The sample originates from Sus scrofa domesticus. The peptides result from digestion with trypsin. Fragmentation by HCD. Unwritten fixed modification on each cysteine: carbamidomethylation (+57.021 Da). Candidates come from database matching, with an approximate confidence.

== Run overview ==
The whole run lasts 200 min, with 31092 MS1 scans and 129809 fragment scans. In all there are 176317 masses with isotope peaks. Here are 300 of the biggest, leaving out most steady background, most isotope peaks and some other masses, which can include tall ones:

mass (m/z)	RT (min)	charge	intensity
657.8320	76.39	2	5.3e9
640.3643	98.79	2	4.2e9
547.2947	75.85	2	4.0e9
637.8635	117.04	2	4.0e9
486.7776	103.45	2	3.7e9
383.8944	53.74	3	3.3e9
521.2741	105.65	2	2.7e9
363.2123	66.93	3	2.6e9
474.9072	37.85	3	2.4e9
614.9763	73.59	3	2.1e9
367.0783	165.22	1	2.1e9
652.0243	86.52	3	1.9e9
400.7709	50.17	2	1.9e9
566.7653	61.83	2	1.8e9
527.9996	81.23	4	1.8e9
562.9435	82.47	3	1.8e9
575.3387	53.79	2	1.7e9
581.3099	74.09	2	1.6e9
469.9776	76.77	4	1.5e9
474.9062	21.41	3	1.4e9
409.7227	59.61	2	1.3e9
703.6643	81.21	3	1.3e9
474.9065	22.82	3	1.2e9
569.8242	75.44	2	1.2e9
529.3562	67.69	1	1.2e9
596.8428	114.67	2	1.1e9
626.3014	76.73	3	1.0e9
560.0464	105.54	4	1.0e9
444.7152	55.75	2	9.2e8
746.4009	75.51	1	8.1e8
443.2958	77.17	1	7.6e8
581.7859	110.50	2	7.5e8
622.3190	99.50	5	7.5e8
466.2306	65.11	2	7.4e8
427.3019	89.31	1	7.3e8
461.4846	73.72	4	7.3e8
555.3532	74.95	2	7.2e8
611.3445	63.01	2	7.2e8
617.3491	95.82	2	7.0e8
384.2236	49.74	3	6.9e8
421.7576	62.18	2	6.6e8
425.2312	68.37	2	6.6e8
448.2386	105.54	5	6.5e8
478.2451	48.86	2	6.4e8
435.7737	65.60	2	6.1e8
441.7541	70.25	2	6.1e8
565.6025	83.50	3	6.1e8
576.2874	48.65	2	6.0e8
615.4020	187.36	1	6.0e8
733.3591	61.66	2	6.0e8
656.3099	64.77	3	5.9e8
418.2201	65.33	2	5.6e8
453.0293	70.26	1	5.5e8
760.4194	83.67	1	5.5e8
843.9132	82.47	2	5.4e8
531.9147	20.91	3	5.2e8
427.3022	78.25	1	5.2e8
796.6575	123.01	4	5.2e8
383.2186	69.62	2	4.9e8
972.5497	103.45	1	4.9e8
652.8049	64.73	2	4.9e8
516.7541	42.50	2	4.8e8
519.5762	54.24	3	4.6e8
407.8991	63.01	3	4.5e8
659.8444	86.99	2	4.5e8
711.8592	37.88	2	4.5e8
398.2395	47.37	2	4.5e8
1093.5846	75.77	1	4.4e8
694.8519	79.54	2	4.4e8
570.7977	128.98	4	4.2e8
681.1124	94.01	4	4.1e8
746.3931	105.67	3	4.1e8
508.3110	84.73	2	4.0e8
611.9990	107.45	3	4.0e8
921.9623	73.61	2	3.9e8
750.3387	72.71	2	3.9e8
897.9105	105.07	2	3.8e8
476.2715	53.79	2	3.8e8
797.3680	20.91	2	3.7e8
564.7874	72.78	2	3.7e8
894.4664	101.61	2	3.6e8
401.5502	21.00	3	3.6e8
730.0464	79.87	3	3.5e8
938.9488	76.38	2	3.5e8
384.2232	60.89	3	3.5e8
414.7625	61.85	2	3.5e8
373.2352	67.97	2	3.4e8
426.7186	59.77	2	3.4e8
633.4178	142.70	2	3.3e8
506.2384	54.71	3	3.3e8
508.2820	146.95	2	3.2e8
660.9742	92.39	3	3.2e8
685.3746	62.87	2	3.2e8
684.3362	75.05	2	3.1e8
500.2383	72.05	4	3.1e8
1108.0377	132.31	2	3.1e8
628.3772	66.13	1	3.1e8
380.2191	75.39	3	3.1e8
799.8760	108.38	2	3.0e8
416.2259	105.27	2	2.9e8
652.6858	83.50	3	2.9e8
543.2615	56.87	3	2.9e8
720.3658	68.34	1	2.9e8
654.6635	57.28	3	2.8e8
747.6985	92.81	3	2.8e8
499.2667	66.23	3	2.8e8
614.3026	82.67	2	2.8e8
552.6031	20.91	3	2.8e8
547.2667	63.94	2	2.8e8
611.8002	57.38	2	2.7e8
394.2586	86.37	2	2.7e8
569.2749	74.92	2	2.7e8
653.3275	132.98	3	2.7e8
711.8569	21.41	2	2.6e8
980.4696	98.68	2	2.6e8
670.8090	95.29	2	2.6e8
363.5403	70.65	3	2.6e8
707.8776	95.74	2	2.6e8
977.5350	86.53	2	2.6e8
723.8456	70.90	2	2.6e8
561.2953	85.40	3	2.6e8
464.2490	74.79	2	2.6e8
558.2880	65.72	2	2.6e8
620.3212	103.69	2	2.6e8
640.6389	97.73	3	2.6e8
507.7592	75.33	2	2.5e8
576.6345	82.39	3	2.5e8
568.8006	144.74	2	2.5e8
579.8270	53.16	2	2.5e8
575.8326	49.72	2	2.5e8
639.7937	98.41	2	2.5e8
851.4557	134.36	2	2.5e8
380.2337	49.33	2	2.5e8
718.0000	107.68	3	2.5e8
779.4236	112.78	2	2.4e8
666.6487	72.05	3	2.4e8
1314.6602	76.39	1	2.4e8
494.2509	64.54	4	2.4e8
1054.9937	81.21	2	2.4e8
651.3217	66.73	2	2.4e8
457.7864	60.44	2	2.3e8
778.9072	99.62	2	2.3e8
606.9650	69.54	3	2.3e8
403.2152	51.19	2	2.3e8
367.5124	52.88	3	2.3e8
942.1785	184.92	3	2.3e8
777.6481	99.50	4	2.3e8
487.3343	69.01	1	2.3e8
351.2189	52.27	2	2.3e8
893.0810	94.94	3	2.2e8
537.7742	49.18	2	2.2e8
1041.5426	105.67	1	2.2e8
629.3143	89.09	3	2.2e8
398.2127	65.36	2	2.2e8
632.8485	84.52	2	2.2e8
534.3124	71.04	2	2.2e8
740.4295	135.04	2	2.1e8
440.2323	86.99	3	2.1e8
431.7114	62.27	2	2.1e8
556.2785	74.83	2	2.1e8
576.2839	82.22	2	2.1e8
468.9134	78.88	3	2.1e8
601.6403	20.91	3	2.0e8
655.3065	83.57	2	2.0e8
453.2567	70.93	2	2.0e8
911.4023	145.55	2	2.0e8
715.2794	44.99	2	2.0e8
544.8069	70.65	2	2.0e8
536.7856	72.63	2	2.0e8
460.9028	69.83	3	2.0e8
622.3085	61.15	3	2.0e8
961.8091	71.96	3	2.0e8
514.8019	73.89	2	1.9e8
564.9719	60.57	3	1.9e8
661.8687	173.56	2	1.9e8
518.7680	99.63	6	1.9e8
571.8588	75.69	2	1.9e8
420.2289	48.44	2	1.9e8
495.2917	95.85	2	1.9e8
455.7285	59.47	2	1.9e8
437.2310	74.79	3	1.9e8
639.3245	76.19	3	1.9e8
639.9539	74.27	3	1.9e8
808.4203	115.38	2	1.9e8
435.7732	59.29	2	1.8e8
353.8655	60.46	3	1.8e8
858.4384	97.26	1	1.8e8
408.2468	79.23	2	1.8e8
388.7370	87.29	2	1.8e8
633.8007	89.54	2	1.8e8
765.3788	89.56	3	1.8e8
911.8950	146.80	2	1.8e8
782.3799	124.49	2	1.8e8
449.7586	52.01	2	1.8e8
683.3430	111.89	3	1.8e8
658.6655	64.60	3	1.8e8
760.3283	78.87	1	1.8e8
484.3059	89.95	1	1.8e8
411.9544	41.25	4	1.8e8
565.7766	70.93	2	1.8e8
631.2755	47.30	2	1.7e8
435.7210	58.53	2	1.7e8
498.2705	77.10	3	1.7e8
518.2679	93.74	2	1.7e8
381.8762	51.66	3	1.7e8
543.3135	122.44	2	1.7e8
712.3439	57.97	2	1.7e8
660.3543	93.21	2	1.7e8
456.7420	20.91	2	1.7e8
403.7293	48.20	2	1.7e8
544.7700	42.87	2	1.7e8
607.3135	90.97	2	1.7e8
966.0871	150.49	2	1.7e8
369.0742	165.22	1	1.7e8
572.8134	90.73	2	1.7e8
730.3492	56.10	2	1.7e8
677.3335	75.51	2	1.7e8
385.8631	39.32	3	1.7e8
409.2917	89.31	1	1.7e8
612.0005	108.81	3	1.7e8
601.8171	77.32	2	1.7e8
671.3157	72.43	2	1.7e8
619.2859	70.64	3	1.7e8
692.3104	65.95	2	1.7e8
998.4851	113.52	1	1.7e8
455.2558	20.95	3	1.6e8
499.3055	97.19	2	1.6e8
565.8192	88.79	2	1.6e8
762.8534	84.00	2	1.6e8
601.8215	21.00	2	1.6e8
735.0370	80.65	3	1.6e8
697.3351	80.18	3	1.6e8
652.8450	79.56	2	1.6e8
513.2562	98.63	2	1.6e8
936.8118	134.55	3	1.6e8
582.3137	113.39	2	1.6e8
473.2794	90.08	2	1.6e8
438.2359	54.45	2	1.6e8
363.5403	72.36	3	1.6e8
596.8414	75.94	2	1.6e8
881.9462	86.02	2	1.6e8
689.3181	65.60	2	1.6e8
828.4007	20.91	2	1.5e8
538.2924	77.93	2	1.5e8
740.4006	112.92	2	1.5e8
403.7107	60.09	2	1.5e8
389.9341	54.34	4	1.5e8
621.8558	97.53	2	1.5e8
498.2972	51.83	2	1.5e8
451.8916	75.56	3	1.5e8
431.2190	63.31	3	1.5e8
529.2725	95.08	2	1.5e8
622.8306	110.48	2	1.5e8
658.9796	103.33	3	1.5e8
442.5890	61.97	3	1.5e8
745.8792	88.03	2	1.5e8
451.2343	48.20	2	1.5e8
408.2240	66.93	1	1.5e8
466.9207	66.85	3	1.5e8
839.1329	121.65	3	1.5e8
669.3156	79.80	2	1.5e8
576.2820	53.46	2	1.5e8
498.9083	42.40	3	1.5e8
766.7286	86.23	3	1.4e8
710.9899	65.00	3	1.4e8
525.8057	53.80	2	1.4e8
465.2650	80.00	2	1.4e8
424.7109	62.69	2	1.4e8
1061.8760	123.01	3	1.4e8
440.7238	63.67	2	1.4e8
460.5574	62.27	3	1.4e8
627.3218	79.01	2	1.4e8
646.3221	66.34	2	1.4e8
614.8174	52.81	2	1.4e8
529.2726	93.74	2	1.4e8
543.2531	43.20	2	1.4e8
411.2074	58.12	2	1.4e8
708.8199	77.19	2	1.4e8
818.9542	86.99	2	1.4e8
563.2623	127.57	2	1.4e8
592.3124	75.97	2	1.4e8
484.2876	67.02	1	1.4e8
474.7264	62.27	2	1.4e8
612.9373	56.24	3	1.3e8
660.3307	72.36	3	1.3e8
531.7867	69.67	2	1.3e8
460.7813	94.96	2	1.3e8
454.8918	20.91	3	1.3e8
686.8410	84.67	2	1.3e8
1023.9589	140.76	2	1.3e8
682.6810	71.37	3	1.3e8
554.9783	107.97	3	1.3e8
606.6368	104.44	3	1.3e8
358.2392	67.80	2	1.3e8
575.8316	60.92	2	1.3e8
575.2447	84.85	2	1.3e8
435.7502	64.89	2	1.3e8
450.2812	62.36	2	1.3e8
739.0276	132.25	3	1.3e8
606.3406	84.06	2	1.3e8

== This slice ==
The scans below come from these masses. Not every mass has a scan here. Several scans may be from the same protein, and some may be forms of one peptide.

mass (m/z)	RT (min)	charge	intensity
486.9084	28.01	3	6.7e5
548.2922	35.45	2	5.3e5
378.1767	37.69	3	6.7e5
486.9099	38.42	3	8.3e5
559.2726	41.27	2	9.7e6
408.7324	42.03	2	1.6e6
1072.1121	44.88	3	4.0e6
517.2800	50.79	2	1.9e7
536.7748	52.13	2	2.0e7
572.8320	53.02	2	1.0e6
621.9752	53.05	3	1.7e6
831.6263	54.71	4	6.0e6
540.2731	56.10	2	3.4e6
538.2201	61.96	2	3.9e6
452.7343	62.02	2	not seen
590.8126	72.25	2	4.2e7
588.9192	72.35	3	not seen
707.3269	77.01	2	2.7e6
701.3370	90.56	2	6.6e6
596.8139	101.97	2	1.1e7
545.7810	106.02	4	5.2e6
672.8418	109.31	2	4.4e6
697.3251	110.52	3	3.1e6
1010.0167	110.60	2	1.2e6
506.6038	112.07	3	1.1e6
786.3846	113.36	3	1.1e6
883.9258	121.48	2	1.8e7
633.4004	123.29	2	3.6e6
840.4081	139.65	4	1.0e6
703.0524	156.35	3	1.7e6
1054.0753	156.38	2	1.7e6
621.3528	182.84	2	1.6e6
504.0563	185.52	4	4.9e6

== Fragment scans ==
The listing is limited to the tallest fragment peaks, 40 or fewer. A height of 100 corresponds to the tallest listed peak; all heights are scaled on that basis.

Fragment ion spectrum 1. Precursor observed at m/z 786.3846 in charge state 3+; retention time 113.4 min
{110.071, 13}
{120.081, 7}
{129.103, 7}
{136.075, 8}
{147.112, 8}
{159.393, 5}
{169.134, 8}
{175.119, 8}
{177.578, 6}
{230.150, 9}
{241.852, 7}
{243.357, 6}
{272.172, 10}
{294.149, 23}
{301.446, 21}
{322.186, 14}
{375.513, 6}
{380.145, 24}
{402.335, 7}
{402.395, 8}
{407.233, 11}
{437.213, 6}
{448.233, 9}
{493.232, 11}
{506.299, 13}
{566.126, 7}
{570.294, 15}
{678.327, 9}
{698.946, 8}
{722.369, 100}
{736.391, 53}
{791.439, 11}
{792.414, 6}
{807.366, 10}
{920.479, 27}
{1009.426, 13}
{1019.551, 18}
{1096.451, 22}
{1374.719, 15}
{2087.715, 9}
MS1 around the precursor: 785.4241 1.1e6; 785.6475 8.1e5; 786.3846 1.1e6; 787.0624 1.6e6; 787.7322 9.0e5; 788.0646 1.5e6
First choice: ALHIGIADEVLQSSDETECLR isolated at M+1 (high)
Source protein: Ethylmalonyl-CoA decarboxylase (ECHDC1, A0A4X1UC77)
What each peak is: [(110.071, "immonium H"), (175.119, "y1"), (322.186, "b3"), (448.233, "y3"), (678.327, "y5"), (791.439, "b8"), (807.366, "y6"), (920.479, "b9"), (1009.426, "y8"), (1019.551, "b10"), (1096.451, "y9")]

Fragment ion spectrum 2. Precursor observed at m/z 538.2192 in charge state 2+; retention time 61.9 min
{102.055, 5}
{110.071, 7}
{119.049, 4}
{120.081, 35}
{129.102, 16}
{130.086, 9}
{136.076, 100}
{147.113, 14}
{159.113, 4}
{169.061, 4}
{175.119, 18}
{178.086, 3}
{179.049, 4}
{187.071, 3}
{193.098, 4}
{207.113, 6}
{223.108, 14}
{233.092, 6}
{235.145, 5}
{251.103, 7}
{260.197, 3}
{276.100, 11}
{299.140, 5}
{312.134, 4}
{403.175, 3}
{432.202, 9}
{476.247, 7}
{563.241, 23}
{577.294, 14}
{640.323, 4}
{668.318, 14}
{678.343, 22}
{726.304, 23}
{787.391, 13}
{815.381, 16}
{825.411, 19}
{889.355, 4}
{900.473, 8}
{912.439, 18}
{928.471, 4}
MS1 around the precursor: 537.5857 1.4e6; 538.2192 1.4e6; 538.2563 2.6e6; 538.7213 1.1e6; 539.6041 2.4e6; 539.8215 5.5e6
First choice: EGYYMRPC (very high)
Source protein: 4-trimethylaminobutyraldehyde dehydrogenase (ALDH9A1, Q29228)
What each peak is: [(102.055, "a1"), (136.076, "immonium Y"), (169.061, "b2-H2O"), (179.049, "y1"), (187.071, "b2"), (276.100, "y2"), (432.202, "y3"), (563.241, "y4"), (726.304, "y5"), (889.355, "y6")]

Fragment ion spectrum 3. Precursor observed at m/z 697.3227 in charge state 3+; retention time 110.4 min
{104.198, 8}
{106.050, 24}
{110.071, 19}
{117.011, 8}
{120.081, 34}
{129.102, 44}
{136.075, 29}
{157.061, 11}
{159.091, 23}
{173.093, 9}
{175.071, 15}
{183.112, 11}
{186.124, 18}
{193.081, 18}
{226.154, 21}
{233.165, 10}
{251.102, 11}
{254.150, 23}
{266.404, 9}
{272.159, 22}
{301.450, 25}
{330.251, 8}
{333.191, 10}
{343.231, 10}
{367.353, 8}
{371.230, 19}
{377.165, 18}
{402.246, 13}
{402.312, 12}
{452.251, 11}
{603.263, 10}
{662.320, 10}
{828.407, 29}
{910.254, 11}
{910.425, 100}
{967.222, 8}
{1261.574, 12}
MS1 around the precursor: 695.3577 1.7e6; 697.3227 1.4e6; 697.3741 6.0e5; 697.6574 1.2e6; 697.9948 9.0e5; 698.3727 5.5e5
First choice: GKFTDFWDYTPKPEPSSS isolated at M+1 (high)
Source protein: Apolipoprotein C-III (APOC3, P27917)
What each peak is: [(106.050, "y1"), (120.081, "immonium F"), (136.075, "immonium Y"), (159.091, "immonium W"), (175.071, "y2-H2O"), (186.124, "b2"), (193.081, "y2"), (333.191, "b3"), (377.165, "y4"), (452.251, "int(PKPE)"), (603.263, "y6"), (828.407, "y8")]

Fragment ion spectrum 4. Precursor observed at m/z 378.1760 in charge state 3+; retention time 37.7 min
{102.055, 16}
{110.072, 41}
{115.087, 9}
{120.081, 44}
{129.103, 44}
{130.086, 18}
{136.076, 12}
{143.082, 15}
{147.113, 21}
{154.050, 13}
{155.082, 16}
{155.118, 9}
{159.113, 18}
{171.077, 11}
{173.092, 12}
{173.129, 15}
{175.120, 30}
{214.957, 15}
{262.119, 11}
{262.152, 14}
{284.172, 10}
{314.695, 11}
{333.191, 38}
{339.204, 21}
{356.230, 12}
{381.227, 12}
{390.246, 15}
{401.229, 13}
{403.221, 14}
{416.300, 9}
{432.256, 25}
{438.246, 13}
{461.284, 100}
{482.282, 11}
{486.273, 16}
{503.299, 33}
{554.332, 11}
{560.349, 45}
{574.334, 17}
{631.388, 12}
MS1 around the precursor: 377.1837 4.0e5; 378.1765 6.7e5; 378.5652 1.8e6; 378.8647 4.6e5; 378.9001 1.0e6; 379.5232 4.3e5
First choice: not identified

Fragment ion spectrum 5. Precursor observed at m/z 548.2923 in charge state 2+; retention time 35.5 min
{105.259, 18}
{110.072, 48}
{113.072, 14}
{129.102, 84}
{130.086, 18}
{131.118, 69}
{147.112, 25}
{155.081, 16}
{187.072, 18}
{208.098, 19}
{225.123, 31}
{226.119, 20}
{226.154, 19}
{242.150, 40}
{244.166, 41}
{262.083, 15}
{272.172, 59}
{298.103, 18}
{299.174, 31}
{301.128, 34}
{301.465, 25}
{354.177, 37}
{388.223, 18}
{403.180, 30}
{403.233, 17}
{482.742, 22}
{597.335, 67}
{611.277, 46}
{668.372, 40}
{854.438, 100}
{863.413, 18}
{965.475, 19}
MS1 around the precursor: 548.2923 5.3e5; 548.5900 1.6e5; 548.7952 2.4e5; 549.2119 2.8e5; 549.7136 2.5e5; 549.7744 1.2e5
First choice: LQGEAPQGAPK (very high)
Source protein: PH domain-containing protein (A0A8D0P746)
What each peak is: [(129.102, "y1-H2O"), (130.086, "y1-NH3"), (147.112, "y1"), (187.072, "int(GE)"), (225.123, "b2-NH3"), (226.119, "int(PQ)"), (226.154, "y2-H2O"), (242.150, "b2"), (244.166, "y2"), (299.174, "b3"), (354.177, "int(APQG)"), (482.742, "y10-H2O²⁺"), (597.335, "y6"), (668.372, "y7"), (854.438, "y9"), (965.475, "y10-NH3")]

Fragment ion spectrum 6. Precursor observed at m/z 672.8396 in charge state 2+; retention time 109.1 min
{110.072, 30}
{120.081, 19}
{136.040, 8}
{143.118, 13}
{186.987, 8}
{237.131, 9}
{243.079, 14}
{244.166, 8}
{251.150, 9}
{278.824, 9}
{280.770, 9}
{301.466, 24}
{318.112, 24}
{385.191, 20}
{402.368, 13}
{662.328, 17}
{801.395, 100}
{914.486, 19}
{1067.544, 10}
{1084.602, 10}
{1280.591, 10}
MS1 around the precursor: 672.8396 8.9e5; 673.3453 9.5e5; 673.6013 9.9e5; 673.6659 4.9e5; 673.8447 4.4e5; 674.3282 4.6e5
First choice: EMGIIPSWGGAAR (high)
Source protein: Ethylmalonyl-CoA decarboxylase (ECHDC1, A0A4X1UC77)
What each peak is: [(243.079, "b2-H2O"), (318.112, "b3"), (801.395, "y8"), (914.486, "y9"), (1067.544, "y11-NH3"), (1084.602, "y11")]

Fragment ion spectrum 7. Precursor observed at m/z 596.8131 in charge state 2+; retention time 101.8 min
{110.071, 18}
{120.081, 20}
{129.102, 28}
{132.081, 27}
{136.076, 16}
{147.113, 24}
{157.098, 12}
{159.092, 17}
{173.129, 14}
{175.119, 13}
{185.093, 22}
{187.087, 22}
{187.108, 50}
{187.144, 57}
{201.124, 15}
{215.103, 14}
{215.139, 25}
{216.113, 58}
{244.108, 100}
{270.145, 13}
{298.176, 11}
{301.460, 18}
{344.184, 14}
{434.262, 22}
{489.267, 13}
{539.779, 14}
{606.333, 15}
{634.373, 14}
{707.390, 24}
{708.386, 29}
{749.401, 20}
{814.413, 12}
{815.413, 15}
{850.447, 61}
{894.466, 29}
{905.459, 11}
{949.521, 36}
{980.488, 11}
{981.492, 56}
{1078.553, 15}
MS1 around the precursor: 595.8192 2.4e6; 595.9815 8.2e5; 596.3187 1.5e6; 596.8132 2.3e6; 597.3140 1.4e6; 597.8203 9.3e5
First choice: GWVTDSISSLK (very high)
Source protein: Apolipoprotein C-III (APOC3, P27917)
What each peak is: [(129.102, "y1-H2O"), (147.113, "y1"), (159.092, "immonium W"), (216.113, "a2"), (244.108, "b2"), (434.262, "y4"), (634.373, "y6"), (749.401, "y7"), (850.447, "y8"), (949.521, "y9")]

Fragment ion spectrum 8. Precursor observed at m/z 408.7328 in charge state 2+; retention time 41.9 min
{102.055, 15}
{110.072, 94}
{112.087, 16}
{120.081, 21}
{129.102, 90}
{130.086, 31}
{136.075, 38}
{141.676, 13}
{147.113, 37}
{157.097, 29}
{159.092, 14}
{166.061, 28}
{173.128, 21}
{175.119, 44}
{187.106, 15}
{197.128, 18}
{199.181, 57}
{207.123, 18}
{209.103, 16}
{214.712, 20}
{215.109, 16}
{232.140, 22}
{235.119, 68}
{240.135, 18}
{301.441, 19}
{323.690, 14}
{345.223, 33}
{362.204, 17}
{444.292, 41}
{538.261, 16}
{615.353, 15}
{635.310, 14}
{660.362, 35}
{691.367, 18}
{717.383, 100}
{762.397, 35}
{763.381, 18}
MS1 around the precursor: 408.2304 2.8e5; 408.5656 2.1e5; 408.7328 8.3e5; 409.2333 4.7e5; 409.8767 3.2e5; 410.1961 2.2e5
First choice: VGSEVIGR (very high)
Source protein: PH domain-containing protein (A0A8D0P746)
What each peak is: [(102.055, "immonium E"), (112.087, "immonium R-NH3"), (129.102, "a2"), (157.097, "b2"), (175.119, "y1"), (232.140, "y2"), (345.223, "y3"), (444.292, "y4"), (660.362, "y6"), (717.383, "y7")]

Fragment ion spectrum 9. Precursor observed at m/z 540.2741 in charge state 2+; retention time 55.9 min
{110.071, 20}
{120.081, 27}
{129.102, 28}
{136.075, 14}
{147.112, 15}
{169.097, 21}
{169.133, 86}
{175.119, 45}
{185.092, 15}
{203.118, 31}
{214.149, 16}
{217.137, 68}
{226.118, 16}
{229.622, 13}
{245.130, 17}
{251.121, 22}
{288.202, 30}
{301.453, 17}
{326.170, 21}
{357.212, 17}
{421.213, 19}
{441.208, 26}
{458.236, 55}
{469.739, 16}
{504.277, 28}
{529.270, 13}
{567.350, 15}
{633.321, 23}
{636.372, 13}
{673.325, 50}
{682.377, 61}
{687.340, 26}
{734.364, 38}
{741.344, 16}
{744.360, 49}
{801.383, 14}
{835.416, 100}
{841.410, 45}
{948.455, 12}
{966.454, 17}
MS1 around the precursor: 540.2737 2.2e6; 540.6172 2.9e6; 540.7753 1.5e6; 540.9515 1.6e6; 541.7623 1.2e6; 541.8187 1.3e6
First choice: LMTTESEIR (very high)
Source protein: Ethylmalonyl-CoA decarboxylase (ECHDC1, A0A4X1UC77)
What each peak is: [(175.119, "y1"), (217.137, "a2"), (245.130, "b2"), (288.202, "y2"), (504.277, "y4"), (633.321, "y5"), (734.364, "y6"), (835.416, "y7"), (948.455, "y8-H2O"), (966.454, "y8")]

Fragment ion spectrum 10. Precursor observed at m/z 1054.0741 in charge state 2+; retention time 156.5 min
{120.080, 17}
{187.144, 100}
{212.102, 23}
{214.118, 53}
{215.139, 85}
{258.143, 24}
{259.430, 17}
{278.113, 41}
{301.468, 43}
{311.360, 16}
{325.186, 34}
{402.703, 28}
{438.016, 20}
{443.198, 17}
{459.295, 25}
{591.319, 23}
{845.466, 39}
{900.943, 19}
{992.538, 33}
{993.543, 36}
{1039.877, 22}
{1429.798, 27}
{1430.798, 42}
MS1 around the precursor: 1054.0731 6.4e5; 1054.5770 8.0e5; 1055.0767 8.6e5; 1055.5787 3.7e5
First choice: TIVNYSPNLIFSGIEAIQK (high)
Source protein: Integrin alpha-1 (A0A8D0W0S7)
What each peak is: [(120.080, "immonium F"), (187.144, "a2"), (212.102, "int(PN)"), (214.118, "int(VN)"), (215.139, "b2"), (258.143, "y2-NH3"), (278.113, "int(NY)"), (325.186, "int(PNL)"), (459.295, "y4"), (591.319, "b5"), (845.466, "y8"), (992.538, "y9"), (993.543, "y9+i"), (1429.798, "y13"), (1430.798, "y13+i")]

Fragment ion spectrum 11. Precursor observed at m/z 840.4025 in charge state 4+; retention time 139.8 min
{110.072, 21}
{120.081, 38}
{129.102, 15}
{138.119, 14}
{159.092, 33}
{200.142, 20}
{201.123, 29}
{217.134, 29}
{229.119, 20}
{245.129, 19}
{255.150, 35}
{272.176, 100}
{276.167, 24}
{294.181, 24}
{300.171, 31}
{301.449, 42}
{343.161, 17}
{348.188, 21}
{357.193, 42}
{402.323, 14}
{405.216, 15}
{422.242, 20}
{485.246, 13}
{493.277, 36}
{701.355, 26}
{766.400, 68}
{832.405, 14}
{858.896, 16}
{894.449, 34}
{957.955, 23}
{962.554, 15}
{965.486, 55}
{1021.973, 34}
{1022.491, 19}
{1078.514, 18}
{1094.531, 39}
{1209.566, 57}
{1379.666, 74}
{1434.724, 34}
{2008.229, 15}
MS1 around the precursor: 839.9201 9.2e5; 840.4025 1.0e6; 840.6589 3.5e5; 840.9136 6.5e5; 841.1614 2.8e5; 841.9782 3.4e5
First choice: DLNLDGFN[Deamidated]DVVIGAPLEDDHGGAVYIYHGSGK (very low) or DLNLDGFNDVVIGAPLEDDHGGAVYIYHGSGK isolated at M+1 (very low)
The 1 Da shift has two readings: isotope or deamidation.
Source protein: Integrin alpha-1 (A0A8D0W0S7), if the peptide is right
What each peak is, taking the likeliest candidate: [(110.072, "immonium H"), (120.081, "immonium F"), (129.102, "y1-H2O"), (201.123, "a2"), (229.119, "b2"), (343.161, "b3"), (348.188, "y4"), (485.246, "y5"), (957.955, "y18²⁺"), (1021.973, "y20²⁺"), (1078.514, "y21²⁺"), (1209.566, "b24-NH3²⁺")]

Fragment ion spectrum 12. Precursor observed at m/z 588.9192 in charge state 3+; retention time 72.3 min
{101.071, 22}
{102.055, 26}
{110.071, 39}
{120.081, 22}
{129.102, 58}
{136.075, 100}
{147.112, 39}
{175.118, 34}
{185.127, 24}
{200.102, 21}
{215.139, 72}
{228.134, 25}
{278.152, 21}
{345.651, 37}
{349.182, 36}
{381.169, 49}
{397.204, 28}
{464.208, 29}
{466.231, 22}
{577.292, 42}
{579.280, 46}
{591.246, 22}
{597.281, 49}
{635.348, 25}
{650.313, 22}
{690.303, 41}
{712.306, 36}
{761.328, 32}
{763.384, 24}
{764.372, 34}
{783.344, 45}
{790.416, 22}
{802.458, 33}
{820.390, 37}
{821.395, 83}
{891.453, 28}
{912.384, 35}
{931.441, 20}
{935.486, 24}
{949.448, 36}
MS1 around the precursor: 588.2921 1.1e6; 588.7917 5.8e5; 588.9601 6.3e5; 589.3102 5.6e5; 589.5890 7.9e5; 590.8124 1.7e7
First choice: SKEDMVYEADMQYR (high)
Source protein: Integrin alpha-1 (A0A8D0W0S7)
What each peak is: [(101.071, "immonium Q"), (102.055, "immonium E"), (136.075, "immonium Y"), (175.118, "y1"), (591.246, "b5"), (597.281, "y4"), (690.303, "b6"), (712.306, "y5"), (783.344, "y6"), (912.384, "y7")]
Probable second peptide in the scan: INQGWLDSSR/2 at m/z 588.29, with b2 228.134, y3 349.182, y4 464.208, y5 577.292, y7 820.390

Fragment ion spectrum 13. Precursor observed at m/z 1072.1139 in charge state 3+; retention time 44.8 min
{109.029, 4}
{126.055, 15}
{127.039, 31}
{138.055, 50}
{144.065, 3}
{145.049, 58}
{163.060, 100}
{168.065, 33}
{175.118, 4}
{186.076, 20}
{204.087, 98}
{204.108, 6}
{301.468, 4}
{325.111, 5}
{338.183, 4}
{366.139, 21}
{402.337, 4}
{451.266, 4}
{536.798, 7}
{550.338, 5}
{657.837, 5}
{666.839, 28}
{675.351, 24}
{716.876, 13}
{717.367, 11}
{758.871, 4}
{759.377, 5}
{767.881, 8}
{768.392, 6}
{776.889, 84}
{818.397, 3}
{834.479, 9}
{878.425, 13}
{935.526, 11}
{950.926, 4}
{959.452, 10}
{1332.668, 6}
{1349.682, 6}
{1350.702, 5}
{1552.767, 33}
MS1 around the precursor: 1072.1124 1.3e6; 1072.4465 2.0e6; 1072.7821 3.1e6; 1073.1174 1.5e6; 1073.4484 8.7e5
First choice: YN[Glycan:HexNAc2Hex9]HTGQVVIYR (high)
Source protein: Integrin alpha-1 (A0A8D0W0S7)
What each peak is: [(138.055, "oxonium HexNAc fragment"), (144.065, "oxonium HexNAc fragment"), (168.065, "oxonium HexNAc-2H2O"), (175.118, "y1"), (186.076, "oxonium HexNAc-H2O"), (204.087, "oxonium HexNAc"), (338.183, "y2"), (366.139, "oxonium HexHexNAc"), (451.266, "y3"), (536.798, "y9²⁺"), (550.338, "y4"), (675.351, "Y0²⁺"), (776.889, "Y1²⁺"), (834.479, "y7"), (878.425, "Y2²⁺"), (935.526, "y8"), (959.452, "Y3²⁺"), (1349.682, "Y0"), (1552.767, "Y1")]

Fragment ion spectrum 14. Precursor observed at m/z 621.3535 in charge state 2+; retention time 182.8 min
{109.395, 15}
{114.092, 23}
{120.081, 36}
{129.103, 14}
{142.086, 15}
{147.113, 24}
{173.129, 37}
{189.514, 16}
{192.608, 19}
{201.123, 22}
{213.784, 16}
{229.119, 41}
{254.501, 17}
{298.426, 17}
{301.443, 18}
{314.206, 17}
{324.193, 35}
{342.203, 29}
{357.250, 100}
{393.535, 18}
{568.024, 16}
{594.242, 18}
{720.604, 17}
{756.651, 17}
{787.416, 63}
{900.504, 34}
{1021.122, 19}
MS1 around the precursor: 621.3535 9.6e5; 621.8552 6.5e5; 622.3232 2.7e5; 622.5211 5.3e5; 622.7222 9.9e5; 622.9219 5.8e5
First choice: [Acetyl]-VSLISDLDPLK (very high)
Source protein: CUGBP Elav-like family member 2 (CELF2, A0A4X1TG54)
What each peak is: [(114.092, "a1"), (129.103, "y1-H2O"), (142.086, "b1"), (147.113, "y1"), (201.123, "a2"), (229.119, "b2"), (314.206, "a3"), (324.193, "b3-H2O"), (342.203, "b3"), (357.250, "y3"), (787.416, "y7"), (900.504, "y8")]

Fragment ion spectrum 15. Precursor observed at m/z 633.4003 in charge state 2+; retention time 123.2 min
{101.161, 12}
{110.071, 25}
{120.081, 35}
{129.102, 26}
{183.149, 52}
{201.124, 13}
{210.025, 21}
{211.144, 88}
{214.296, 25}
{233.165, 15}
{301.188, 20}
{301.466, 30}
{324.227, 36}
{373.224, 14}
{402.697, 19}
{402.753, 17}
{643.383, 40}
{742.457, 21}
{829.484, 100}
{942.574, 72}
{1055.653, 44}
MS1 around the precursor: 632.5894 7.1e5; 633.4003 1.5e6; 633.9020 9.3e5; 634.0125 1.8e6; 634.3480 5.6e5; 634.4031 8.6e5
First choice: LPLISVALVQGR (high)
Source protein: Ethylmalonyl-CoA decarboxylase (ECHDC1, A0A4X1UC77)
What each peak is: [(183.149, "a2"), (201.124, "int(IS)"), (211.144, "b2"), (324.227, "b3"), (643.383, "y6"), (742.457, "y7"), (829.484, "y8"), (942.574, "y9"), (1055.653, "y10")]

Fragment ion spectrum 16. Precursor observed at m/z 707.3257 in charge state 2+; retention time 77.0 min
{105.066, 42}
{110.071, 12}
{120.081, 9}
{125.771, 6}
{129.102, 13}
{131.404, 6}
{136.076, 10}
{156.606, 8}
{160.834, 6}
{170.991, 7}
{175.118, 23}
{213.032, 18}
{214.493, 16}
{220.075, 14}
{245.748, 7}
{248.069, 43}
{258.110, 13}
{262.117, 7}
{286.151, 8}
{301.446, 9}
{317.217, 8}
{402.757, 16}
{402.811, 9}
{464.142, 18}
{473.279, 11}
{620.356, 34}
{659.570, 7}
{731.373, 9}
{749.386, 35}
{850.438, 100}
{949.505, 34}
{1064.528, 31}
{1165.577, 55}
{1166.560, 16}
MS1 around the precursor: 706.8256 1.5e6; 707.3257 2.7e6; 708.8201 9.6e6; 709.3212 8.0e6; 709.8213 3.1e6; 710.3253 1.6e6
First choice: SCTDVTEFAVQR isolated at M+1 (very high)
Source protein: PH domain-containing protein (A0A8D0P746)
What each peak is: [(120.081, "immonium F"), (175.118, "y1"), (220.075, "a2"), (248.069, "b2"), (286.151, "y2-NH3"), (464.142, "b4"), (473.279, "y4"), (620.356, "y5"), (731.373, "y6-H2O"), (749.386, "y6"), (850.438, "y7"), (949.505, "y8"), (1064.528, "y9"), (1165.577, "y10")]

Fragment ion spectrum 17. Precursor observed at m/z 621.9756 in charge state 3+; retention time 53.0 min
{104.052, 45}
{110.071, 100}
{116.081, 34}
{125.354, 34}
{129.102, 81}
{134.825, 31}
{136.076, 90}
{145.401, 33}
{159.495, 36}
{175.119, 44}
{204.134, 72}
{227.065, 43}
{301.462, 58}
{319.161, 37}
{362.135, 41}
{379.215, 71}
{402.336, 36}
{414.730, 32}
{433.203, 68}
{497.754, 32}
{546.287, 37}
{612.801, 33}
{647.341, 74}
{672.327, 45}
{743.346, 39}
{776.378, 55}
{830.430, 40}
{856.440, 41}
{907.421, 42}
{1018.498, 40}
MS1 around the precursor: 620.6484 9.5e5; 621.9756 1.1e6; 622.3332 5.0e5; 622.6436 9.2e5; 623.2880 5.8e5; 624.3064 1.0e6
First choice: ERKEEIATMETINN[Deamidated]GK (very high)
Source protein: 4-trimethylaminobutyraldehyde dehydrogenase (ALDH9A1, Q29228)
What each peak is: [(104.052, "immonium M"), (129.102, "y1-H2O"), (204.134, "y2"), (319.161, "y3"), (362.135, "int(TME)"), (433.203, "y4"), (546.287, "y5"), (647.341, "y6"), (672.327, "b5"), (776.378, "y7"), (907.421, "y8")]

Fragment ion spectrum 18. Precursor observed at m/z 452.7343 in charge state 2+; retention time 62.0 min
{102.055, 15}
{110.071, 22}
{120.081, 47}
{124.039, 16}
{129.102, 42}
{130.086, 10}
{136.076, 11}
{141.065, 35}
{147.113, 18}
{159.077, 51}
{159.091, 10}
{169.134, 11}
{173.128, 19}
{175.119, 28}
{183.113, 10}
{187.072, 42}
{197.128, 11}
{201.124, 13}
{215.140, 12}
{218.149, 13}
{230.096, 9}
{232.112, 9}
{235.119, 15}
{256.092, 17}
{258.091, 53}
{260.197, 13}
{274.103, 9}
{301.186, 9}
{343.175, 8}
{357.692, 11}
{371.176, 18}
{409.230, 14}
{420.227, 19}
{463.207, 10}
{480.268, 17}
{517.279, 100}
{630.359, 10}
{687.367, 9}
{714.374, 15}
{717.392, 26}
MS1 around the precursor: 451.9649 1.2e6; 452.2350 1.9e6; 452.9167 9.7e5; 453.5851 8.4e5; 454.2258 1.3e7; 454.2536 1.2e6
First choice: GESLPCIK isolated at M+1 (very high)
Source protein: Integrin alpha-1 (A0A8D0W0S7)
What each peak is: [(102.055, "immonium E"), (129.102, "y1-H2O"), (130.086, "y1-NH3"), (147.113, "y1"), (159.077, "a2"), (187.072, "b2"), (256.092, "b3-H2O"), (260.197, "y2"), (274.103, "b3"), (371.176, "int(LPC)"), (420.227, "y3"), (517.279, "y4"), (630.359, "y5"), (717.392, "y6")]

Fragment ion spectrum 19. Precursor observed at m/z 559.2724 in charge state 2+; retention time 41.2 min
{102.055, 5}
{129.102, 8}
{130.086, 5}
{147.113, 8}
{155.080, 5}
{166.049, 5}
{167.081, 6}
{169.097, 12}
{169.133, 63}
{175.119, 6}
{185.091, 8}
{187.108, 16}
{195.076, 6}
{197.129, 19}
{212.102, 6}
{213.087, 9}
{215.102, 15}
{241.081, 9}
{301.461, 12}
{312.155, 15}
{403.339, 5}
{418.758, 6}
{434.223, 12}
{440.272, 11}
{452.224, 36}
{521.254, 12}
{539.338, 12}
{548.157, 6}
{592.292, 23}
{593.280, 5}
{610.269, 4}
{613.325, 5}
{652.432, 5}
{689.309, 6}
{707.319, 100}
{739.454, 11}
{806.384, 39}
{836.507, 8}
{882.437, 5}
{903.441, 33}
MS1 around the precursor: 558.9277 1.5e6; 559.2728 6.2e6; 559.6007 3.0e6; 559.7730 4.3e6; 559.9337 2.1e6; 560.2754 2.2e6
First choice: VDPVDASGTEK (very high)
Source protein: 4-trimethylaminobutyraldehyde dehydrogenase (ALDH9A1, Q29228)
What each peak is: [(102.055, "immonium E"), (129.102, "y1-H2O"), (130.086, "y1-NH3"), (147.113, "y1"), (169.133, "int(PV-CO)"), (185.091, "int(DP-CO)"), (187.108, "a2"), (197.129, "int(PV)"), (213.087, "int(DP)"), (215.102, "b2"), (312.155, "b3"), (434.223, "y4"), (452.224, "y9²⁺"), (521.254, "y5"), (592.292, "y6"), (689.309, "y7-H2O"), (707.319, "y7"), (806.384, "y8"), (903.441, "y9")]

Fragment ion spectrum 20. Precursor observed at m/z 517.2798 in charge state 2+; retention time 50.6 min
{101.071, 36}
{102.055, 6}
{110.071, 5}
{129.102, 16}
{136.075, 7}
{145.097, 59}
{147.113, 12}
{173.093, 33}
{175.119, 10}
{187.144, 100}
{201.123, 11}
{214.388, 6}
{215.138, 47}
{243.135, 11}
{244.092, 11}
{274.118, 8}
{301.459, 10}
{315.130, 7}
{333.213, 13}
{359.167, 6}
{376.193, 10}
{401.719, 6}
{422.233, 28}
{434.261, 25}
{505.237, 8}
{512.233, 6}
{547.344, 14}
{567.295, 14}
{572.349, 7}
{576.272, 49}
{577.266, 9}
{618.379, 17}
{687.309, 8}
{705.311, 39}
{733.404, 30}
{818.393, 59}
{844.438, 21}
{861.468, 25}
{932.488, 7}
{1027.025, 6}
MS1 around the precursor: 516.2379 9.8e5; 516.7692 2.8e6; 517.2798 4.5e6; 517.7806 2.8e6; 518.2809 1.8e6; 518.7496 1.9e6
First choice: TAQDALTSVK (very high)
Source protein: Apolipoprotein C-III (APOC3, P27917)
What each peak is: [(101.071, "immonium Q"), (129.102, "y1-H2O"), (145.097, "a2"), (147.113, "y1"), (173.093, "b2"), (315.130, "int(AQD)"), (333.213, "y3"), (422.233, "y8-H2O²⁺"), (434.261, "y4"), (547.344, "y5"), (618.379, "y6"), (733.404, "y7"), (844.438, "y8-NH3"), (861.468, "y8")]
Probable second peptide in the scan: TLLEAENSR/2 at m/z 516.77, with y1 175.119, b2 215.138, y3 376.193, y4 505.237, y5 576.272, y6 705.311

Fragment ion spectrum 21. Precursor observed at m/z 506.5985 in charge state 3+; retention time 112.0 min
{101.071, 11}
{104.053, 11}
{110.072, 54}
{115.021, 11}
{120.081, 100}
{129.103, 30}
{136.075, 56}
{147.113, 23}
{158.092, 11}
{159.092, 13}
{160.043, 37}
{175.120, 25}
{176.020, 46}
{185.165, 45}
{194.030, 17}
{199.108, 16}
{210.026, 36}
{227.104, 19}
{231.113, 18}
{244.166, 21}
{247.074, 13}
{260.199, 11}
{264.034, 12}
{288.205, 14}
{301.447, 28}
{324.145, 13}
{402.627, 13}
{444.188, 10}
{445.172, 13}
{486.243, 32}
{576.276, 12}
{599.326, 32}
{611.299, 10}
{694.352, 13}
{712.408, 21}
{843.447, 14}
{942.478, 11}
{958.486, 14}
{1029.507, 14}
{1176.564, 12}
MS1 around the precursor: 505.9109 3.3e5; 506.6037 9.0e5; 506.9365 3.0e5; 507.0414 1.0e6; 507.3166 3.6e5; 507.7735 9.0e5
First choice: LVQ[Deamidated]FADMLLSHSR (low) or LVQFADMLLSHSR isolated at M+1 (low)
The 1 Da shift has two readings: isotope or deamidation.
Source protein: Myb-binding protein 1A (A0A8D0RJE3)
What each peak is, taking the likeliest candidate: [(104.053, "immonium M"), (110.072, "immonium H"), (120.081, "immonium F"), (158.092, "y1-NH3"), (175.120, "y1"), (185.165, "a2"), (247.074, "int(DM)"), (486.243, "y4"), (599.326, "y5"), (712.408, "y6"), (843.447, "y7"), (958.486, "y8"), (1029.507, "y9"), (1176.564, "y10")]

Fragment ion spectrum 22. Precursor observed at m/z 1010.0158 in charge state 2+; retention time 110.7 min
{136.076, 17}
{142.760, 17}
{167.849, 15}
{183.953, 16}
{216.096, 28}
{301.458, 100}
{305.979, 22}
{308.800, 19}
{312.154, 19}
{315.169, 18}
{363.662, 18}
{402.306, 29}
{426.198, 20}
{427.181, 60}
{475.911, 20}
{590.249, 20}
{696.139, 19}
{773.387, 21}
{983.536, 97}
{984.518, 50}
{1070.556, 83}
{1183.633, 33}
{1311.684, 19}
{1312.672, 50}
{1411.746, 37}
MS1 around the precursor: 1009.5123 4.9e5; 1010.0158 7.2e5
First choice: QSLDYVELSPLTQGSPQR isolated at M+1 (high)
Source protein: PH domain-containing protein (A0A8D0P746)
What each peak is: [(136.076, "immonium Y"), (216.096, "b2"), (312.154, "b3-NH3"), (426.198, "b4-H2O"), (427.181, "b4-NH3"), (590.249, "b5-NH3"), (773.387, "y7"), (983.536, "y9"), (1070.556, "y10"), (1183.633, "y11"), (1312.672, "y12"), (1411.746, "y13")]

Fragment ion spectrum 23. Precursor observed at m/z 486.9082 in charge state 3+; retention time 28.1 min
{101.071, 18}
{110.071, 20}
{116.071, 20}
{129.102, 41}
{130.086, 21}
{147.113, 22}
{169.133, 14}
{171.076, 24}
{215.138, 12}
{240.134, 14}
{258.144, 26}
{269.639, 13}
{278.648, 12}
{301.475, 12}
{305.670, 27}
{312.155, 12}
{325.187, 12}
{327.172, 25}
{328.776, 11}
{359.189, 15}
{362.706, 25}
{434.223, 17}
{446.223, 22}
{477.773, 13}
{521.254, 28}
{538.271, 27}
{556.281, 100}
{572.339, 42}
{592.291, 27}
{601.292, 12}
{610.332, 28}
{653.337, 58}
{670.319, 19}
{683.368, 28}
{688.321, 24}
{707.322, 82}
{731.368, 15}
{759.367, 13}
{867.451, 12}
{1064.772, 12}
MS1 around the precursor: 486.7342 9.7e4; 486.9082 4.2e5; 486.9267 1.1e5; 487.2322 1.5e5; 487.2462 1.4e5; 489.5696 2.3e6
Against scan 19, the neutral mass is about 341.17 Da heavier. Shared peaks include scan 19's y1, y4, y5, y6 and y7. Moved by the same mass: that scan's b2 to 556.281 (b6 here), b3 to 653.337 (b7 here).
First choice: GGARVDPVDASGTEK (high)
Source protein: 4-trimethylaminobutyraldehyde dehydrogenase (ALDH9A1, Q29228)
What each peak is: [(129.102, "y1-H2O"), (130.086, "y1-NH3"), (147.113, "y1"), (258.144, "y2-H2O"), (269.639, "b6-H2O²⁺"), (278.648, "b6²⁺"), (312.155, "int(VDP)"), (327.172, "b7²⁺"), (359.189, "y3-H2O"), (434.223, "y4"), (521.254, "y5"), (538.271, "b6-H2O"), (556.281, "b6"), (592.291, "y6"), (653.337, "b7"), (707.322, "y7")]
Probable second peptide in the scan: SREDLSAQPVQTK/3 at m/z 486.92, with y5 572.339, b5 601.292, b6 688.321, b7 759.367

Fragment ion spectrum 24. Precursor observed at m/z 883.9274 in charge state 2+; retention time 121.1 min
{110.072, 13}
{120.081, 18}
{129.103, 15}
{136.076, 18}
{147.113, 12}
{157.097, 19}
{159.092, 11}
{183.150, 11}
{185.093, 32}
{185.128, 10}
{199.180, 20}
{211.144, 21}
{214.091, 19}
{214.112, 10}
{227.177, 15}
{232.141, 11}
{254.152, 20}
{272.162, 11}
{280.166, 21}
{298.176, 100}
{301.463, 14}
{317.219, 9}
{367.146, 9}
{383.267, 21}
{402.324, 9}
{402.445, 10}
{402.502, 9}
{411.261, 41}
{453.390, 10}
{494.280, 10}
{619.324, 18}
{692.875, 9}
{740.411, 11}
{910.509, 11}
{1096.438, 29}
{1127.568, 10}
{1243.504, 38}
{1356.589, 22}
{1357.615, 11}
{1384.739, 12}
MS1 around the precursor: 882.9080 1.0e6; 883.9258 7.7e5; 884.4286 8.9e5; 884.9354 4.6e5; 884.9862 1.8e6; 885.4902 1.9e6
First choice: SPLIIFSDCDMGNAVK (very high)
Source protein: 4-trimethylaminobutyraldehyde dehydrogenase (ALDH9A1, Q29228)
What each peak is: [(120.081, "immonium F"), (129.103, "y1-H2O"), (147.113, "y1"), (157.097, "a2"), (183.150, "int(PL-CO)"), (185.093, "b2"), (199.180, "int(LI-CO)"), (211.144, "int(PL)"), (227.177, "int(LI)"), (280.166, "b3-H2O"), (298.176, "b3"), (317.219, "y3"), (383.267, "a4"), (411.261, "b4"), (619.324, "y6"), (1096.438, "y10"), (1243.504, "y11"), (1356.589, "y12")]

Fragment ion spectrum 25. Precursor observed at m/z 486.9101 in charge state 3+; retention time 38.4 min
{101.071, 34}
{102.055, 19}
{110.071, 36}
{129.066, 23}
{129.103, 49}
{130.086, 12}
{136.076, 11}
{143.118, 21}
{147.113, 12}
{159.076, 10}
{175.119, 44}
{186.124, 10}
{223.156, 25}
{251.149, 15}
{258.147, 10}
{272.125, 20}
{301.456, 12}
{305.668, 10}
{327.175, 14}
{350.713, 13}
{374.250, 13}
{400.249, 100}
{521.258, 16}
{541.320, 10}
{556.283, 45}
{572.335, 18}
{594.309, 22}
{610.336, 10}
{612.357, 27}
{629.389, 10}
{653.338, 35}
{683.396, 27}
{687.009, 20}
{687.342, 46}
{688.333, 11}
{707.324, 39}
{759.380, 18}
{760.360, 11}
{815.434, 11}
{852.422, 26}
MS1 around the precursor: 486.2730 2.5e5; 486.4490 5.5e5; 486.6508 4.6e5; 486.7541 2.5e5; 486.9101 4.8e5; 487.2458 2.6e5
Same precursor as scan 23, but 10 min later. The peaks in common include that scan's b6, b7, b7²⁺, y1, y5 and y7.
First choice: GGARVDPVDASGTEK (high)
Source protein: 4-trimethylaminobutyraldehyde dehydrogenase (ALDH9A1, Q29228)
What each peak is: [(102.055, "immonium E"), (129.103, "y1-H2O"), (130.086, "y1-NH3"), (147.113, "y1"), (258.147, "y2-H2O"), (327.175, "b7²⁺"), (521.258, "y5"), (556.283, "b6"), (653.338, "b7"), (707.324, "y7")]

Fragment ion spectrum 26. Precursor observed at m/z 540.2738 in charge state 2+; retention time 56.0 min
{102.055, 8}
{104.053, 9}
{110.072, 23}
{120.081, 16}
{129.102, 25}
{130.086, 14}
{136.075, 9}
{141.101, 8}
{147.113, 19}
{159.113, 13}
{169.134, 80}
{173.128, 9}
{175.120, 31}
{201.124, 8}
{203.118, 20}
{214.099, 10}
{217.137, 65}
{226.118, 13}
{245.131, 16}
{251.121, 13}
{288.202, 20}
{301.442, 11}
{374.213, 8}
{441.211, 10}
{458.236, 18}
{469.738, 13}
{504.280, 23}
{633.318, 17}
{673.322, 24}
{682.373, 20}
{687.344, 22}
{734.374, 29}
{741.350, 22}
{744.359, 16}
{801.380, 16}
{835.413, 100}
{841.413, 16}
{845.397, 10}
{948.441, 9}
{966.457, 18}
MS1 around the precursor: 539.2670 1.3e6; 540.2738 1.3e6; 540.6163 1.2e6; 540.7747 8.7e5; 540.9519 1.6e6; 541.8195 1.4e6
The same precursor as scan 9 and at about the same time. The peaks in common include that scan's b2, y1, y2, y4, y5, y6, y7 and y8.
First choice: LMTTESEIR (very high)
Source protein: Ethylmalonyl-CoA decarboxylase (ECHDC1, A0A4X1UC77)
What each peak is: [(102.055, "immonium E"), (104.053, "immonium M"), (175.120, "y1"), (217.137, "a2"), (245.131, "b2"), (288.202, "y2"), (504.280, "y4"), (633.318, "y5"), (734.374, "y6"), (835.413, "y7"), (948.441, "y8-H2O"), (966.457, "y8")]

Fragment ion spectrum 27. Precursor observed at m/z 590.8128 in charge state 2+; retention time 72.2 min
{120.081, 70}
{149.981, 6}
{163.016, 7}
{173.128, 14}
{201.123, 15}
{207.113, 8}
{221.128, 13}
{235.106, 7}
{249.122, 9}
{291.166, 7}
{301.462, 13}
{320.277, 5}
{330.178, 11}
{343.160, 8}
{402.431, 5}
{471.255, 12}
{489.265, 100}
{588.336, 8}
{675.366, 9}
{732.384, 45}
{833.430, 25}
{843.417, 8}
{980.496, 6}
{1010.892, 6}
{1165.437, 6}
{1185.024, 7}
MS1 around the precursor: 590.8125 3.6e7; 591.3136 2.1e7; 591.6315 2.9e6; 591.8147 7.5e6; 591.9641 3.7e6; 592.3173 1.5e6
First choice: ISFTGSVPTGSK (very high)
Source protein: 4-trimethylaminobutyraldehyde dehydrogenase (ALDH9A1, Q29228)
What each peak is: [(120.081, "immonium F"), (173.128, "a2"), (201.123, "b2"), (207.113, "int(SF-CO)"), (221.128, "int(FT-CO)"), (235.106, "int(SF)"), (249.122, "int(FT)"), (291.166, "y3"), (330.178, "b3-H2O"), (343.160, "int(PTGS)"), (471.255, "y5-H2O"), (489.265, "y5"), (588.336, "y6"), (675.366, "y7"), (732.384, "y8"), (833.430, "y9"), (980.496, "y10")]

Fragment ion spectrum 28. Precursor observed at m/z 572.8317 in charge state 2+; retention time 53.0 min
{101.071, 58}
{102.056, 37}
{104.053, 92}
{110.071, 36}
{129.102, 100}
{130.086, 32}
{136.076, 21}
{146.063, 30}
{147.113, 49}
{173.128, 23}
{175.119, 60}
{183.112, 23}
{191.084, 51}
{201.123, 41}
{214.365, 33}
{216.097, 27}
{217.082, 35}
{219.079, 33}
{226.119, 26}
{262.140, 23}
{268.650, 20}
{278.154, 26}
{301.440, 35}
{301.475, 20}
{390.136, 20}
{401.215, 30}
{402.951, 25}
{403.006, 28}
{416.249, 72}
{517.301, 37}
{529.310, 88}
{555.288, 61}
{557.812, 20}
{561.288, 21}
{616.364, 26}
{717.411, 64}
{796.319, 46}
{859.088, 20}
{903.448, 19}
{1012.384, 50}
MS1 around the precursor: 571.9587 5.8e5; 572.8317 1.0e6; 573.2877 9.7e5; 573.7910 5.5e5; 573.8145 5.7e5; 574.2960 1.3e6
First choice: LSQVTVTPATK (very high)
Source protein: Myb-binding protein 1A (A0A8D0RJE3)
What each peak is: [(101.071, "immonium Q"), (129.102, "y1-H2O"), (130.086, "y1-NH3"), (147.113, "y1"), (173.128, "a2"), (183.112, "b2-H2O"), (201.123, "b2"), (416.249, "y4"), (517.301, "y5"), (616.364, "y6"), (717.411, "y7")]

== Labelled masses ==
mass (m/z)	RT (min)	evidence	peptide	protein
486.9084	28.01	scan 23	GGARVDPVDASGTEK	ALDH9A1
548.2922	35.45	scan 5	LQGEAPQGAPK	PH domain-containing protein (A0A8D0P746)
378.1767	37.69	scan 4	no label	-
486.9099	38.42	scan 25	GGARVDPVDASGTEK	ALDH9A1
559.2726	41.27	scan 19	VDPVDASGTEK	ALDH9A1
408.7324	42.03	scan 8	VGSEVIGR	PH domain-containing protein (A0A8D0P746)
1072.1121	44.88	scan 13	YN[Glycan:HexNAc2Hex9]HTGQVVIYR	Integrin alpha-1 (A0A8D0W0S7)
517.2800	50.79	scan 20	TAQDALTSVK	APOC3
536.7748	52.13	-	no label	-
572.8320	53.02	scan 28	LSQVTVTPATK	Myb-binding protein 1A (A0A8D0RJE3)
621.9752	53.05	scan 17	ERKEEIATMETINN[Deamidated]GK	ALDH9A1
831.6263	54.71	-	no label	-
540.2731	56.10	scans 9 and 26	LMTTESEIR	ECHDC1
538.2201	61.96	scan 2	EGYYMRPC	ALDH9A1
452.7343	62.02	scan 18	GESLPCIK isolated at M+1	Integrin alpha-1 (A0A8D0W0S7)
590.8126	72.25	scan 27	ISFTGSVPTGSK	ALDH9A1
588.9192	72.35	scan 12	SKEDMVYEADMQYR	Integrin alpha-1 (A0A8D0W0S7)
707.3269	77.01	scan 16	SCTDVTEFAVQR isolated at M+1	PH domain-containing protein (A0A8D0P746)
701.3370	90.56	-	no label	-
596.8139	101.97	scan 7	GWVTDSISSLK	APOC3
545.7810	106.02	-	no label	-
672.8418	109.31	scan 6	EMGIIPSWGGAAR	ECHDC1
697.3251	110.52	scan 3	GKFTDFWDYTPKPEPSSS isolated at M+1	APOC3
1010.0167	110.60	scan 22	QSLDYVELSPLTQGSPQR isolated at M+1	PH domain-containing protein (A0A8D0P746)
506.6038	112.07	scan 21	LVQ[Deamidated]FADMLLSHSR (uncertain)	Myb-binding protein 1A (A0A8D0RJE3)
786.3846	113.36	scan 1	ALHIGIADEVLQSSDETECLR isolated at M+1	ECHDC1
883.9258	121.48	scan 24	SPLIIFSDCDMGNAVK	ALDH9A1
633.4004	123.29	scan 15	LPLISVALVQGR	ECHDC1
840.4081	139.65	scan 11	DLNLDGFN[Deamidated]DVVIGAPLEDDHGGAVYIYHGSGK (only a guess)	Integrin alpha-1 (A0A8D0W0S7), if the peptide is right
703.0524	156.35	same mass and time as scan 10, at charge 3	TIVNYSPNLIFSGIEAIQK	Integrin alpha-1 (A0A8D0W0S7)
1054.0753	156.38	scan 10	TIVNYSPNLIFSGIEAIQK	Integrin alpha-1 (A0A8D0W0S7)
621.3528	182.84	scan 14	[Acetyl]-VSLISDLDPLK	CELF2
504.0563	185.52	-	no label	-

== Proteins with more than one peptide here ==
- Scans 1, 6, 9, 15 and 26: 4 peptides of Ethylmalonyl-CoA decarboxylase (ECHDC1, A0A4X1UC77). These scans cover residues 145-156, 172-180, 185-197 and 222-242 of its 306 residues.
- Scans 2, 17, 19, 23, 24, 25 and 27: 6 peptides of 4-trimethylaminobutyraldehyde dehydrogenase (ALDH9A1, Q29228). These scans cover residues 16-30, 86-101, 228-239, 259-274 and 369-376 of its 494 residues.
- Scans 3, 7 and 20: 3 peptides of Apolipoprotein C-III (APOC3, P27917). These scans cover residues 42-51, 61-71 and 79-96 of its 96 residues.
- Scans 5, 8, 16 and 22: 4 peptides of PH domain-containing protein (A0A8D0P746). These scans cover residues 91-102, 173-180, 191-208 and 331-341 of its 693 residues.
- Scans 10, 12, 13 and 18: 4 peptides of Integrin alpha-1 (A0A8D0W0S7). These scans cover residues 87-94, 466-476, 717-730 and 864-882 of its 1185 residues. Scan 11 may belong here too.
- Scans 21 and 28: 2 peptides of Myb-binding protein 1A (A0A8D0RJE3). These scans cover residues 549-561 and 1596-1606 of its 1707 residues.